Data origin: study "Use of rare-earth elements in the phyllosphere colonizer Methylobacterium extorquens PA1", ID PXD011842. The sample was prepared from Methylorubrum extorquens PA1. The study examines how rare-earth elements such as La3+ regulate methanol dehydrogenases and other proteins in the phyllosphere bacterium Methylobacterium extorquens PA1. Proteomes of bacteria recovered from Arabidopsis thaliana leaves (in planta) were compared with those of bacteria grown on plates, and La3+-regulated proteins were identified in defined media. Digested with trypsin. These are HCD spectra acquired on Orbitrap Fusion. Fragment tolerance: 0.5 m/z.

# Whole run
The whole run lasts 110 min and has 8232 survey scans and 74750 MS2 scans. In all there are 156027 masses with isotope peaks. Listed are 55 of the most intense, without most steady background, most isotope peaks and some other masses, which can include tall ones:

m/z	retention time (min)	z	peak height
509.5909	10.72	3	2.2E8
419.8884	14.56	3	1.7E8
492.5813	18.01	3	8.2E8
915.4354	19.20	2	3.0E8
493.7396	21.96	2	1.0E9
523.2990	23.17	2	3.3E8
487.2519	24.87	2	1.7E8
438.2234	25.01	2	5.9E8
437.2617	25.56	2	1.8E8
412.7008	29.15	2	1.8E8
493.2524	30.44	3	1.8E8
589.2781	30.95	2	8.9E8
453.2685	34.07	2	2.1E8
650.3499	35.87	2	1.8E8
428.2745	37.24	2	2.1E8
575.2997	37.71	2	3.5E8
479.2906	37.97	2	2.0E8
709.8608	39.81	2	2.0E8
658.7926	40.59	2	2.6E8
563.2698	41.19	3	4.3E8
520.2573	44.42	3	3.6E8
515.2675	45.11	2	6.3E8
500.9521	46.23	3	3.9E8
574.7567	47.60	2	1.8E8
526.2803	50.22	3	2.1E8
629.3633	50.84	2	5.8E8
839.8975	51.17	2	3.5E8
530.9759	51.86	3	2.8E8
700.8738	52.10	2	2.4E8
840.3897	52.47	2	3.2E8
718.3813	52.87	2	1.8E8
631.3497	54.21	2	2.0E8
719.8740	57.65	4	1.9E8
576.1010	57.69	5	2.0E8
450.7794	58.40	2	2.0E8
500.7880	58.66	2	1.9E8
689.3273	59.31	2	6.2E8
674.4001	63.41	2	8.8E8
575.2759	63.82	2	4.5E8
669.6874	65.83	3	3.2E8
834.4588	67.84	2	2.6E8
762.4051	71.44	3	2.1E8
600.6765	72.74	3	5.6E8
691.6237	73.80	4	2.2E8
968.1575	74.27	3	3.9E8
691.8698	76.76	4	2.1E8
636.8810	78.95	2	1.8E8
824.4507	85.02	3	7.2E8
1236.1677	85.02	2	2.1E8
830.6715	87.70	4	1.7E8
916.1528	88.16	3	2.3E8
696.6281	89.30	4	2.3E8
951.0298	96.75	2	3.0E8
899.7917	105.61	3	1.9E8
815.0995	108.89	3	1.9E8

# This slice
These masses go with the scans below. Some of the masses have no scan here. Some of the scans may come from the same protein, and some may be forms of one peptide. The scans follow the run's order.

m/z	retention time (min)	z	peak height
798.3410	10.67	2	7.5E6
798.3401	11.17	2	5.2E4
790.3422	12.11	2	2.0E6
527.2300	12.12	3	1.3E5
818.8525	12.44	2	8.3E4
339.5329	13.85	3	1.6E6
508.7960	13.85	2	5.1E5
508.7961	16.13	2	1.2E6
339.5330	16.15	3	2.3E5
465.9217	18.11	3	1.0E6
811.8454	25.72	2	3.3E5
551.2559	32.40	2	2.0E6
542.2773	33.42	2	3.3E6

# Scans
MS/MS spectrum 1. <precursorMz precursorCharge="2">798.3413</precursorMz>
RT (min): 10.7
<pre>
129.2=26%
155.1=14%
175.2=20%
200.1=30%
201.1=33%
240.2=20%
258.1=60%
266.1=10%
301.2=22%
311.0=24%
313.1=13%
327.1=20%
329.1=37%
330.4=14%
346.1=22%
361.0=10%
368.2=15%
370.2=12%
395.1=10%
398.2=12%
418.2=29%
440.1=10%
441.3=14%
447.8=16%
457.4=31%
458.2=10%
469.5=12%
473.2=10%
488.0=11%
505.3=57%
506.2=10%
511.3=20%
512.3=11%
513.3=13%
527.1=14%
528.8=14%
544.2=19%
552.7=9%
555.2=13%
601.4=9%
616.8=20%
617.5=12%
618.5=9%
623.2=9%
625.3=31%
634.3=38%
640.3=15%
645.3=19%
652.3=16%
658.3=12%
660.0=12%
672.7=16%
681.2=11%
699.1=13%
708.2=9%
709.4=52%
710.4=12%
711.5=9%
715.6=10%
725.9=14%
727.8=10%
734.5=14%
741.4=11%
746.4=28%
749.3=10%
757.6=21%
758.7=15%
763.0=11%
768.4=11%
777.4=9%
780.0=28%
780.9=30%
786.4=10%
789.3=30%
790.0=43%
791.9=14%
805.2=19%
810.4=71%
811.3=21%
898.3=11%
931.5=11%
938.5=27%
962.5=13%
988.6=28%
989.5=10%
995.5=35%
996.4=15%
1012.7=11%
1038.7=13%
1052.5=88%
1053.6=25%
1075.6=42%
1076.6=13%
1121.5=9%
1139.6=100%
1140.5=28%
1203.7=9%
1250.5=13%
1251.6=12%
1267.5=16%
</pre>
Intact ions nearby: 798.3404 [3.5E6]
Candidate: AGAEQSGGQTGM[Oxidation]SGGER, probability 99%
Source protein: Tetratricopeptide TPR_4 (Mchl_4149, B7L121, Methylorubrum extorquens)
Identified fragments: 129.2 is b_2; 175.2 is y_1; 200.1 is b_3; 301.2 is a_4; 329.1 is b_4; 418.2 is y_4; 457.4 is b_5; 458.2 is b_5 M+1; 505.3 is y_5; 506.2 is y_5 M+1; 544.2 is b_6; 601.4 is b_7; 634.3 is y_13^2; 652.3 is y_6; 658.3 is b_8; 709.4 is y_7; 710.4 is y_7 M+1; 734.5 is y_15^2; 763.0 is y_16^2; 768.4 is b_9-18; 786.4 is b_9; 810.4 is y_8; 811.3 is y_8 M+1; 938.5 is y_9; 995.5 is y_10; 996.4 is y_10 M+1; 1052.5 is y_11; 1053.6 is y_11 M+1; 1121.5 is y_12-18; 1139.6 is y_12; 1140.5 is y_12 M+1; 1267.5 is y_13

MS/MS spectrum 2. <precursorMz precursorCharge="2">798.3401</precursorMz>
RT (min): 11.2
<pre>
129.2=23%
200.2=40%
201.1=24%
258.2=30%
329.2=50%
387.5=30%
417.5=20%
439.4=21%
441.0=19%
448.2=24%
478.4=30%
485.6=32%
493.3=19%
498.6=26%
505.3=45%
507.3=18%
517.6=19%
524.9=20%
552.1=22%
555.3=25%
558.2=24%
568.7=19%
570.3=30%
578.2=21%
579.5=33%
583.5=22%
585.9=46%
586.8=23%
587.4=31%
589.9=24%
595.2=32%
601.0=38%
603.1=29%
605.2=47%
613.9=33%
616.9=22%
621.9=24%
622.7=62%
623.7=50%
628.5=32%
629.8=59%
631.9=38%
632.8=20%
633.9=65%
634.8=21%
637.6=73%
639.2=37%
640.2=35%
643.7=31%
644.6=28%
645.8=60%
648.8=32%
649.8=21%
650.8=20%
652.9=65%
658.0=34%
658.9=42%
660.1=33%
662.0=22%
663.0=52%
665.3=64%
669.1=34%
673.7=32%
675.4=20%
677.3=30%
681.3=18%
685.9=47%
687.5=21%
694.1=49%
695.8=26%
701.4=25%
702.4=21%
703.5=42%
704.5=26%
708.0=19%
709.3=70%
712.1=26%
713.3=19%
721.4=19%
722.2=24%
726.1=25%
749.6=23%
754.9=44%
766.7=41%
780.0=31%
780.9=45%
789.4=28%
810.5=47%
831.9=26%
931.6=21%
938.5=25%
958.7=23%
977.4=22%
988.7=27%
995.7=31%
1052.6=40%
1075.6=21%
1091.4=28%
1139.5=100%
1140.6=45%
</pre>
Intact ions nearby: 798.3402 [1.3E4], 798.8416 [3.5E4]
Same precursor as scan 1. Recurring here: that scan's b_3, b_4, y_5, y_7, y_8, y_9, y_11 and y_12.
Candidate: AGAEQSGGQTGM[Oxidation]SGGER, probability 99%
Source protein: Tetratricopeptide TPR_4 (Mchl_4149, B7L121, Methylorubrum extorquens)
Identified fragments: 129.2 is b_2; 200.2 is b_3; 329.2 is b_4; 505.3 is y_5; 570.3 is y_12^2; 709.3 is y_7; 789.4 is parent-18^2; 810.5 is y_8; 938.5 is y_9; 1052.6 is y_11; 1091.4 is b_12; 1139.5 is y_12; 1140.6 is y_12 M+1

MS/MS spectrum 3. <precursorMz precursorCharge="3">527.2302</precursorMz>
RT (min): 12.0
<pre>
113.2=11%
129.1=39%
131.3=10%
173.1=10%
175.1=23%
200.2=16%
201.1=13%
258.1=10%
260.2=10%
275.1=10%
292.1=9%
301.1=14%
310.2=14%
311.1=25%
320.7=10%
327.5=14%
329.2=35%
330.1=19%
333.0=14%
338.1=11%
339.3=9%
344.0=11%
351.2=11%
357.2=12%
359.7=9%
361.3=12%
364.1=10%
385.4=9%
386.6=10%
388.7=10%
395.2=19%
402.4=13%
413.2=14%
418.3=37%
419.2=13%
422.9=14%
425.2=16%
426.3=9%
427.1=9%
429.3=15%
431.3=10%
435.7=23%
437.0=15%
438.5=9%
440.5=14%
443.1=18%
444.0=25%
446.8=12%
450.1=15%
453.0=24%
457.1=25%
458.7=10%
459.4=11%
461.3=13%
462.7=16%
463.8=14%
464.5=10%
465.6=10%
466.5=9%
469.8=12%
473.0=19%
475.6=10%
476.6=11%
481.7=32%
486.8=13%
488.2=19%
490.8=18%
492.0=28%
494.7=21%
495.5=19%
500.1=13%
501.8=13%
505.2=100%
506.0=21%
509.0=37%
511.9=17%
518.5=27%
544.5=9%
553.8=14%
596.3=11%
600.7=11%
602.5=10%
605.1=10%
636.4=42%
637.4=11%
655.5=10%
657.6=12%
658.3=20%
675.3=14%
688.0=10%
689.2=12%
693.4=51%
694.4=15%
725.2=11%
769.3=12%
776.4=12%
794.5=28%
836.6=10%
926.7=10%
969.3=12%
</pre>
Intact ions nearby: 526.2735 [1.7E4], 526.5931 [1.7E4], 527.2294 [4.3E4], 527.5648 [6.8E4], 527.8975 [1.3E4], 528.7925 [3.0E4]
Compared with scan 2, this peptide measures about 16.00 Da lighter. The peaks in common include scan 2's b_2, b_3, b_4 and y_5. Moved by the same mass: scan 2's y_7 to 693.4, y_8 to 794.5.
Candidate: AGAEQSGGQTGMSGGER, probability 99%
Source protein: Tetratricopeptide TPR_4 (Mchl_4149, B7L121, Methylorubrum extorquens)
Identified fragments: 129.1 is b_2; 175.1 is y_1; 200.2 is b_3; 329.2 is b_4; 361.3 is y_3; 418.3 is y_4; 419.2 is y_4 M+1; 488.2 is y_5-17; 505.2 is y_5; 506.0 is y_5 M+1; 636.4 is y_6; 637.4 is y_6 M+1; 658.3 is b_8; 675.3 is y_7-18; 693.4 is y_7; 694.4 is y_7 M+1; 794.5 is y_8

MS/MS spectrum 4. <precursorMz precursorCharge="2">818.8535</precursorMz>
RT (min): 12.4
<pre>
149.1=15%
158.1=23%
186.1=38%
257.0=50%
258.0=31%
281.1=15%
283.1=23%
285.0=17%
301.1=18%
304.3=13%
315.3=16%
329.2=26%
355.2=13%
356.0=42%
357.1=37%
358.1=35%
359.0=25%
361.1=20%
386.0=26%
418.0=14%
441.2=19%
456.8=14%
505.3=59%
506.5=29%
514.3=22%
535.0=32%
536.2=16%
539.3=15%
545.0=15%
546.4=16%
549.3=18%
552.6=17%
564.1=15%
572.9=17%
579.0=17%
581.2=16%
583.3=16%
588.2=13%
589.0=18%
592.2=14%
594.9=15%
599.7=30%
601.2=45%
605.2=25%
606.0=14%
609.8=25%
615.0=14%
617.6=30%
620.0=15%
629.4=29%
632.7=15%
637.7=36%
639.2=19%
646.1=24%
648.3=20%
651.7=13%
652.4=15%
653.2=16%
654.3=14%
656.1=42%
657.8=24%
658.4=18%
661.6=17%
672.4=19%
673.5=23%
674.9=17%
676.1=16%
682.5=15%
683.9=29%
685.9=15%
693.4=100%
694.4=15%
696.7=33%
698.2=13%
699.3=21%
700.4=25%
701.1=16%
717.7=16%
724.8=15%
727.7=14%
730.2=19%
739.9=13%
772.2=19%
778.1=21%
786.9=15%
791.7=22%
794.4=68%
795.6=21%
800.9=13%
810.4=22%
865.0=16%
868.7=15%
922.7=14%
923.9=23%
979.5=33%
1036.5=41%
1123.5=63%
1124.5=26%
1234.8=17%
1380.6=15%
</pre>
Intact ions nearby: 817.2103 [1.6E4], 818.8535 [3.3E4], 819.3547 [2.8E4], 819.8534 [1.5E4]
Relative to scan 3, the neutral mass is about 57.02 Da heavier. Recurring here: scan 3's y_3, y_5, y_7 and y_8. Shifted by that mass: that scan's b_2 to 186.1, b_3 to 257.0.
Candidate: [Carbamidomethyl]-AGAEQSGGQTGMSGGER, probability 75%
Source protein: Tetratricopeptide TPR_4 (Mchl_4149, B7L121, Methylorubrum extorquens), if the peptide is right
Identified fragments: 158.1 is a_2 or y_1-17; 186.1 is b_2; 257.0 is b_3; 304.3 is y_2; 361.1 is y_3; 505.3 is y_5; 514.3 is b_5; 583.3 is b_6-18; 601.2 is b_6; 658.4 is b_7; 693.4 is y_7; 694.4 is y_7 M+1; 698.2 is b_8-17; 794.4 is y_8; 795.6 is y_8 M+1; 979.5 is y_10; 1036.5 is y_11; 1123.5 is y_12; 1124.5 is y_12 M+1; 1380.6 is y_14

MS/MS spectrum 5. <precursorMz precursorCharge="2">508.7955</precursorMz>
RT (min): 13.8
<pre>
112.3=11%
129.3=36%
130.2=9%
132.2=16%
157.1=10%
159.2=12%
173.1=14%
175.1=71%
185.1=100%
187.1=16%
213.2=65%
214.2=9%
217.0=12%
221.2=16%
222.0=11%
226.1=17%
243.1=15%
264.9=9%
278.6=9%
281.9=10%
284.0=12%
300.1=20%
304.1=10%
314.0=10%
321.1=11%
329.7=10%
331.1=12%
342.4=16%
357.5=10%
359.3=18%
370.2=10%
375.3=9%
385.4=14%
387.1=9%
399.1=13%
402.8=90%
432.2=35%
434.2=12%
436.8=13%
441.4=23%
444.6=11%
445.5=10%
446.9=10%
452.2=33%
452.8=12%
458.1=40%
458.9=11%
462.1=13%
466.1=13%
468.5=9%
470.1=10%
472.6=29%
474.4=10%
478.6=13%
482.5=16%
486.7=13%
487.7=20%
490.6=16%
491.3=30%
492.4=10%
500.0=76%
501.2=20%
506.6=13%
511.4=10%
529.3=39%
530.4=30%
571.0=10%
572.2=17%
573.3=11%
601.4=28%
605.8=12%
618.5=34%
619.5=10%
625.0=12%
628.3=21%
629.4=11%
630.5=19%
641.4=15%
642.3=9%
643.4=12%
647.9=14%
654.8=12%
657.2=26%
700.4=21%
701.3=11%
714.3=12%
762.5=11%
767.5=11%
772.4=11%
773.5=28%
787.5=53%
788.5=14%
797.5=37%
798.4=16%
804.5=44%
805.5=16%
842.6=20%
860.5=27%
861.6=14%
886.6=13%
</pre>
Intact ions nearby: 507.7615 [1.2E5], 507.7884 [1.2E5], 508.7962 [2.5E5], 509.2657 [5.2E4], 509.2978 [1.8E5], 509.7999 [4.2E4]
Candidate: LVSVGETRR, probability 99%
Source protein: Tetratricopeptide TPR_4 (Mchl_4149, B7L121, Methylorubrum extorquens)
Identified fragments: 175.1 is y_1; 185.1 is a_2; 213.2 is b_2; 300.1 is b_3; 331.1 is y_2; 399.1 is b_4; 402.8 is y_7^2; 432.2 is y_3; 452.2 is y_8^2; 500.0 is parent-18^2; 618.5 is y_5; 619.5 is y_5 M+1; 804.5 is y_7; 805.5 is y_7 M+1

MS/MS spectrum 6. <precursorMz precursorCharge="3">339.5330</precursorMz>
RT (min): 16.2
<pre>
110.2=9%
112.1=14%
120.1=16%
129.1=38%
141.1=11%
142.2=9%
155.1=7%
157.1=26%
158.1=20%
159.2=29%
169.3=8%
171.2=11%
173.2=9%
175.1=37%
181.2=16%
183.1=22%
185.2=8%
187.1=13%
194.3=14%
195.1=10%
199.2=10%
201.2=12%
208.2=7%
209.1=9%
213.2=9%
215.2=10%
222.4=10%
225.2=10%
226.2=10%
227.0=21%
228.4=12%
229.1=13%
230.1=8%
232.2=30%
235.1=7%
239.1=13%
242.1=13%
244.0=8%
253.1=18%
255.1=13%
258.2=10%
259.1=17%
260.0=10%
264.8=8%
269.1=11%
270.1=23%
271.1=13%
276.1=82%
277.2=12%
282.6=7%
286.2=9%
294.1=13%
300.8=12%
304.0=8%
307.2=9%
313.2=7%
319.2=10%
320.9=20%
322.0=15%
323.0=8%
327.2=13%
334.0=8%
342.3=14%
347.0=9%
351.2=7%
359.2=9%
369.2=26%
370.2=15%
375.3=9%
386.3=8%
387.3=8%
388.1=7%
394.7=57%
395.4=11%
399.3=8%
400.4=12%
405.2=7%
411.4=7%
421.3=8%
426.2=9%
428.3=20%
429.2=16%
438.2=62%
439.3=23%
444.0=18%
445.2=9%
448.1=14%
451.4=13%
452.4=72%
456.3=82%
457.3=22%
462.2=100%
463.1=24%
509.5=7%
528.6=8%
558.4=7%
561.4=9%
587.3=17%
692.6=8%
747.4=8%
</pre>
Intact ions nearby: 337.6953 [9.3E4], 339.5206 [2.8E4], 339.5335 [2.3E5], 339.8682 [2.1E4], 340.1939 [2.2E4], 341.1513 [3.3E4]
Candidate: RLVSVGETR, probability 99%
Source protein: Tetratricopeptide TPR_4 (Mchl_4149, B7L121, Methylorubrum extorquens)
Identified fragments: 129.1 is a_1; 175.1 is y_1; 242.1 is a_2; 253.1 is b_2-17; 259.1 is y_2-17; 270.1 is b_2; 276.1 is y_2; 351.2 is b_3-18; 369.2 is b_3; 405.2 is y_3; 438.2 is b_4-18; 439.3 is b_4-18 M+1; 456.3 is b_4; 457.3 is b_4 M+1; 462.2 is y_4; 463.1 is y_4 M+1; 561.4 is y_5; 747.4 is y_7

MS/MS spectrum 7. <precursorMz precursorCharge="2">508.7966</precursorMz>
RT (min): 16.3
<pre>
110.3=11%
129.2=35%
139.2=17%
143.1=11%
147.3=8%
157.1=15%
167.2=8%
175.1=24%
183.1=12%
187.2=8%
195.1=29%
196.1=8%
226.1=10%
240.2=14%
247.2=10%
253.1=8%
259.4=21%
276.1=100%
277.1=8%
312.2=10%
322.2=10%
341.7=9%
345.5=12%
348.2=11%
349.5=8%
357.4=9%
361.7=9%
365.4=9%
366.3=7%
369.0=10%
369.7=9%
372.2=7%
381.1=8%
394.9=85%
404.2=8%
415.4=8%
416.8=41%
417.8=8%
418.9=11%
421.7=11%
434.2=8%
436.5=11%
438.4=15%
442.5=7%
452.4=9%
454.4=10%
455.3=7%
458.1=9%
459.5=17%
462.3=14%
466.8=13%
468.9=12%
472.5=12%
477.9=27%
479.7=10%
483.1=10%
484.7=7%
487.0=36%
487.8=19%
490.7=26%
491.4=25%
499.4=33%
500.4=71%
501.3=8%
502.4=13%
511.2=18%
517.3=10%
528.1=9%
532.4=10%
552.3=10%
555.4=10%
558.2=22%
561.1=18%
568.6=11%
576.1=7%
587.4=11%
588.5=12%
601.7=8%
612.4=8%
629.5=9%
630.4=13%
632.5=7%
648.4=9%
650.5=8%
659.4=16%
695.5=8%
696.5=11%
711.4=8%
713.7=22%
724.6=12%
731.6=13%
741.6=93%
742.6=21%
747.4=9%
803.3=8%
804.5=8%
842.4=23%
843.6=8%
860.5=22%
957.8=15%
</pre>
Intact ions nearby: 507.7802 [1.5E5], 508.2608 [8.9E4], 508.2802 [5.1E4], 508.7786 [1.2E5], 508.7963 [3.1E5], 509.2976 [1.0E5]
The same neutral mass as scan 6, at another charge and at about the same time. Recurring here: that scan's b_3, y_1, y_2, y_4, y_5 and y_7.
Candidate: RLVSVGETR, probability 99%
Source protein: Tetratricopeptide TPR_4 (Mchl_4149, B7L121, Methylorubrum extorquens)
Identified fragments: 129.2 is a_1; 157.1 is y_1-18; 175.1 is y_1; 253.1 is b_2-17; 276.1 is y_2; 369.0 is b_3; 462.3 is y_4; 499.4 is parent-18^2; 555.4 is b_5; 561.1 is y_5; 612.4 is b_6; 648.4 is y_6; 741.6 is b_7; 742.6 is b_7 M+1; 747.4 is y_7; 842.4 is b_8; 843.6 is b_8 M+1; 860.5 is y_8

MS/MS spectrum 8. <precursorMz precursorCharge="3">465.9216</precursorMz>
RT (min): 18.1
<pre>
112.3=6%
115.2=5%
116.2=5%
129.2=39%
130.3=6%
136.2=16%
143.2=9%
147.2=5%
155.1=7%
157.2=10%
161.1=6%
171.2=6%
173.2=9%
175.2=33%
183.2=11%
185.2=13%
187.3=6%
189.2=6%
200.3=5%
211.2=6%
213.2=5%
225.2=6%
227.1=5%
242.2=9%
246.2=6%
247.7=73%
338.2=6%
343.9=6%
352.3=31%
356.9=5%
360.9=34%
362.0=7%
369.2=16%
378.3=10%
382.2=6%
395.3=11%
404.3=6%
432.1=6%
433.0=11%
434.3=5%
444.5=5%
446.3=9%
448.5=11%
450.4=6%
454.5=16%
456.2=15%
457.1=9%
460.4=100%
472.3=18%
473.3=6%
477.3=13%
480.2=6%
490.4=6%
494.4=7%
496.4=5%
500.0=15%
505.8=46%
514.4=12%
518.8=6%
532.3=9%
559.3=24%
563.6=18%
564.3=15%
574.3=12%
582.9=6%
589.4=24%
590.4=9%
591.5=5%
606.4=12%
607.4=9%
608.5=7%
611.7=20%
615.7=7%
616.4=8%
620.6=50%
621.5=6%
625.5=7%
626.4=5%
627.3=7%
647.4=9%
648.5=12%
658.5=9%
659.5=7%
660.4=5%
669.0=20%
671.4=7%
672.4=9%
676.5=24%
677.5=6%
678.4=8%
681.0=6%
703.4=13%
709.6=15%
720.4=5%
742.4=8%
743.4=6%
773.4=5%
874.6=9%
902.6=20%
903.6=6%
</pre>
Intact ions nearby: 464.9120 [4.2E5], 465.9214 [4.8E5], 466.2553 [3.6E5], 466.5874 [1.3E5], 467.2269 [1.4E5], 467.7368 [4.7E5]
Candidate: RIVYGSPEYRR, probability 99%
Source protein: Tetratricopeptide TPR_4 (Mchl_4149, B7L121, Methylorubrum extorquens)
Identified fragments: 129.2 is a_1; 136.2 is Imm-Y; 157.2 is y_1-18; 175.2 is y_1; 185.2 is b_3^2; 242.2 is a_2; 247.7 is y_3^2; 360.9 is y_5^2; 378.3 is b_7-18^2; 404.3 is y_6^2; 433.0 is y_7^2; 460.4 is parent-18^3; 494.4 is y_3; 514.4 is b_4-18 or y_8^2; 532.3 is b_4; 589.4 is b_5; 590.4 is b_5 M+1; 606.4 is y_4-17; 611.7 is b_10^2 or y_10-18^2; 620.6 is y_10^2; 658.5 is b_6-18; 676.5 is b_6; 677.5 is b_6 M+1; 703.4 is y_5-17; 720.4 is y_5; 773.4 is b_7; 902.6 is b_8; 903.6 is b_8 M+1

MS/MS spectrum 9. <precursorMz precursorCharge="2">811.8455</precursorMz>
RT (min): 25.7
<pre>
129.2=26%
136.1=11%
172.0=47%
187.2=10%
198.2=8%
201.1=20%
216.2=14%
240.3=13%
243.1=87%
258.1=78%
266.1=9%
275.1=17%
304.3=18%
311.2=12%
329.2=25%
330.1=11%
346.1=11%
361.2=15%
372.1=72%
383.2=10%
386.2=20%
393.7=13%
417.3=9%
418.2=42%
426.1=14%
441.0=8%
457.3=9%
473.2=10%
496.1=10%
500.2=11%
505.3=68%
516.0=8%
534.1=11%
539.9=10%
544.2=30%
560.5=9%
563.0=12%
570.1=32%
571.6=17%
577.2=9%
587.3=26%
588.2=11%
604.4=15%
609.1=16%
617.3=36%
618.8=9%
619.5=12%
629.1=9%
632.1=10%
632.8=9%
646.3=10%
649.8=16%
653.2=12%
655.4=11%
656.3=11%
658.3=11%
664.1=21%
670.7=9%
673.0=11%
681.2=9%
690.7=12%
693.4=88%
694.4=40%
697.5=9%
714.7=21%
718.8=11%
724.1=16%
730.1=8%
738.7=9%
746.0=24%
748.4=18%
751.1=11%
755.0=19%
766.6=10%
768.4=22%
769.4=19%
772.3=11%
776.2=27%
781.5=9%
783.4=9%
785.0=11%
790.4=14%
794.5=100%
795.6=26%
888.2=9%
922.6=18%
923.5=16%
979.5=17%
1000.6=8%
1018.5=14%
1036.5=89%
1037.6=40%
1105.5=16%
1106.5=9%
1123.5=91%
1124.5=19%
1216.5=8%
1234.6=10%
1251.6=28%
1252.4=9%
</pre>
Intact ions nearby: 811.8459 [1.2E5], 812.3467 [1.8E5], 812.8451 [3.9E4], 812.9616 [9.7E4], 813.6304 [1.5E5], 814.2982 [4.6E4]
Against scan 3, the neutral mass is about 43.01 Da heavier. Shared peaks include that scan's y_3, y_4, y_5, y_7 and y_8. Shifted by that mass: that scan's b_2 to 172.0, b_3 to 243.1, b_4 to 372.1.
Candidate: [Carbamyl]-AGAEQSGGQTGMSGGER, probability 85%
Source protein: Tetratricopeptide TPR_4 (Mchl_4149, B7L121, Methylorubrum extorquens)
Identified fragments: 172.0 is b_2; 243.1 is b_3; 304.3 is y_2; 361.2 is y_3; 372.1 is b_4; 418.2 is y_4; 500.2 is b_5; 505.3 is y_5; 587.3 is b_6; 588.2 is b_6 M+1; 693.4 is y_7; 694.4 is y_7 M+1; 755.0 is y_16^2; 794.5 is y_8; 795.6 is y_8 M+1; 922.6 is y_9; 979.5 is y_10; 1018.5 is y_11-18; 1036.5 is y_11; 1037.6 is y_11 M+1; 1105.5 is y_12-18; 1123.5 is y_12; 1124.5 is y_12 M+1; 1234.6 is y_13-17 or a_14; 1251.6 is y_13; 1252.4 is y_13 M+1

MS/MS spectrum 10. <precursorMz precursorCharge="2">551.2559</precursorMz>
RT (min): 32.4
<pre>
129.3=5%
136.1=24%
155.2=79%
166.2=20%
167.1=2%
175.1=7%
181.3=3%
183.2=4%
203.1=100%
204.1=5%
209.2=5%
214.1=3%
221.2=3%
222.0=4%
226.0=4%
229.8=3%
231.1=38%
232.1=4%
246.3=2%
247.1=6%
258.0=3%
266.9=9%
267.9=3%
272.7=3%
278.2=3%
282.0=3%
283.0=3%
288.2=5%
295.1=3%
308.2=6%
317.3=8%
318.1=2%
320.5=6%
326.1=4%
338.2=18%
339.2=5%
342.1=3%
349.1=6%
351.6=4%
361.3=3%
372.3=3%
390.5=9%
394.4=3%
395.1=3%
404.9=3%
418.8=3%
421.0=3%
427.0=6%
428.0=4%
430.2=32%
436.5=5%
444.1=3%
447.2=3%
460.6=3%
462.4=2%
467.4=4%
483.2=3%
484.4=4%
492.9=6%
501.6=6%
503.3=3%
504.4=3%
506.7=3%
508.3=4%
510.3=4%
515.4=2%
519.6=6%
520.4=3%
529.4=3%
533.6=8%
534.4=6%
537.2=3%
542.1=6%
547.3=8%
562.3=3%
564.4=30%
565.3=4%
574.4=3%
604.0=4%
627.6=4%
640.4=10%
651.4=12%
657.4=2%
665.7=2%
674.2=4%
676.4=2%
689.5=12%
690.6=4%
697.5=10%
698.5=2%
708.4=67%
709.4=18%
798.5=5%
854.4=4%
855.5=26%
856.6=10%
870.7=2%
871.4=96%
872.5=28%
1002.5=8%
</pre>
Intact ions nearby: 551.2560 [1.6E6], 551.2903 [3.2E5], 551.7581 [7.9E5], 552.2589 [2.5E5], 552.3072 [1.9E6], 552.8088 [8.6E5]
Candidate: VMYGSPEYR, probability 99%
Source protein: Tetratricopeptide TPR_4 (Mchl_4149, B7L121, Methylorubrum extorquens)
Identified fragments: 136.1 is Imm-Y; 175.1 is y_1; 203.1 is a_2; 231.1 is b_2; 317.3 is y_5-18^2; 338.2 is y_2; 467.4 is y_3; 547.3 is y_4-17; 564.4 is y_4; 565.3 is y_4 M+1; 651.4 is y_5; 708.4 is y_6; 709.4 is y_6 M+1; 854.4 is y_7-17; 871.4 is y_7; 872.5 is y_7 M+1; 1002.5 is y_8

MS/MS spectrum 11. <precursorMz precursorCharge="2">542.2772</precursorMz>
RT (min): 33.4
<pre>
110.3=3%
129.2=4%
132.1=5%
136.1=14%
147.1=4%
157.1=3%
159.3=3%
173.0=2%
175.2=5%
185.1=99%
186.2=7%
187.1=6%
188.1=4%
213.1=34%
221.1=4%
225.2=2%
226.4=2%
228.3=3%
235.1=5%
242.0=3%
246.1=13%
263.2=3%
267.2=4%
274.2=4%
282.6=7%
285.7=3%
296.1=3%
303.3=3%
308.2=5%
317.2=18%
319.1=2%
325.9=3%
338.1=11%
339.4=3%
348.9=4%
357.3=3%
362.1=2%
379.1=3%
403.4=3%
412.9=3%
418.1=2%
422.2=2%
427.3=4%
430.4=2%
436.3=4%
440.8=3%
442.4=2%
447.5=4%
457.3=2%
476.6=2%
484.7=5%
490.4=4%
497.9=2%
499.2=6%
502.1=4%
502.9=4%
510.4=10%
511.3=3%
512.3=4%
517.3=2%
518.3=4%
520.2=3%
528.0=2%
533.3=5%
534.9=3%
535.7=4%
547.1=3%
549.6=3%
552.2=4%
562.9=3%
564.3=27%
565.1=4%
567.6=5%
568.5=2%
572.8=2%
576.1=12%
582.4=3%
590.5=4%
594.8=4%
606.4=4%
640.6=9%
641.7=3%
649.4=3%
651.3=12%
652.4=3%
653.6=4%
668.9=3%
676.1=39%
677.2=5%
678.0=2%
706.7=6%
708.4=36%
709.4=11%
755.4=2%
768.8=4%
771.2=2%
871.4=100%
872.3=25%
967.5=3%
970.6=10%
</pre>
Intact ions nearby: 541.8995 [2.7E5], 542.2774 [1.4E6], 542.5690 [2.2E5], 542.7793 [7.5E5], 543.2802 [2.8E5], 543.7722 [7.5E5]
Candidate: IVYGSPEYR, probability 55% or VIYGSPEYR, probability 35%
Source protein: Tetratricopeptide TPR_4 (Mchl_4149, B7L121, Methylorubrum extorquens), if the peptide is right
Identified fragments (first sequence): 136.1 is Imm-Y; 157.1 is y_1-18; 175.2 is y_1; 185.1 is a_2; 213.1 is b_2; 317.2 is y_5-18^2; 338.1 is y_2; 520.2 is b_5; 564.3 is y_4; 565.1 is y_4 M+1; 651.3 is y_5; 652.4 is y_5 M+1; 708.4 is y_6; 709.4 is y_6 M+1; 871.4 is y_7; 872.3 is y_7 M+1; 970.6 is y_8

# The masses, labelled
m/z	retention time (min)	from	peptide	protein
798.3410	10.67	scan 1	AGAEQSGGQTGM[Oxidation]SGGER	Tetratricopeptide TPR_4 (B7L121)
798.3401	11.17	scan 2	AGAEQSGGQTGM[Oxidation]SGGER	Tetratricopeptide TPR_4 (B7L121)
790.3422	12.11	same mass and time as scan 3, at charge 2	AGAEQSGGQTGMSGGER	Tetratricopeptide TPR_4 (B7L121)
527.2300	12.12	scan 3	AGAEQSGGQTGMSGGER	Tetratricopeptide TPR_4 (B7L121)
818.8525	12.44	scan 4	[Carbamidomethyl]-AGAEQSGGQTGMSGGER (uncertain)	Tetratricopeptide TPR_4 (B7L121), if the peptide is right
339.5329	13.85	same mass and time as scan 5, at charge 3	LVSVGETRR	Tetratricopeptide TPR_4 (B7L121)
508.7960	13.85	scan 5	LVSVGETRR	Tetratricopeptide TPR_4 (B7L121)
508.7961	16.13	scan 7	RLVSVGETR	Tetratricopeptide TPR_4 (B7L121)
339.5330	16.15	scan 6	RLVSVGETR	Tetratricopeptide TPR_4 (B7L121)
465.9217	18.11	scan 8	RIVYGSPEYRR	Tetratricopeptide TPR_4 (B7L121)
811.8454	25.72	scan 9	[Carbamyl]-AGAEQSGGQTGMSGGER	Tetratricopeptide TPR_4 (B7L121)
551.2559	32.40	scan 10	VMYGSPEYR	Tetratricopeptide TPR_4 (B7L121)
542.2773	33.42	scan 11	IVYGSPEYR (uncertain)	Tetratricopeptide TPR_4 (B7L121), if the peptide is right

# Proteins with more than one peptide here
- Scans 1, 2, 3, 5, 6, 7, 8, 9 and 10: 5 peptides of Tetratricopeptide TPR_4 (Mchl_4149, B7L121, Methylorubrum extorquens). These scans cover residues 34-50, 173-183, 214-223 and 232-240 of its 372 residues. Scans 4 and 11 may belong here too.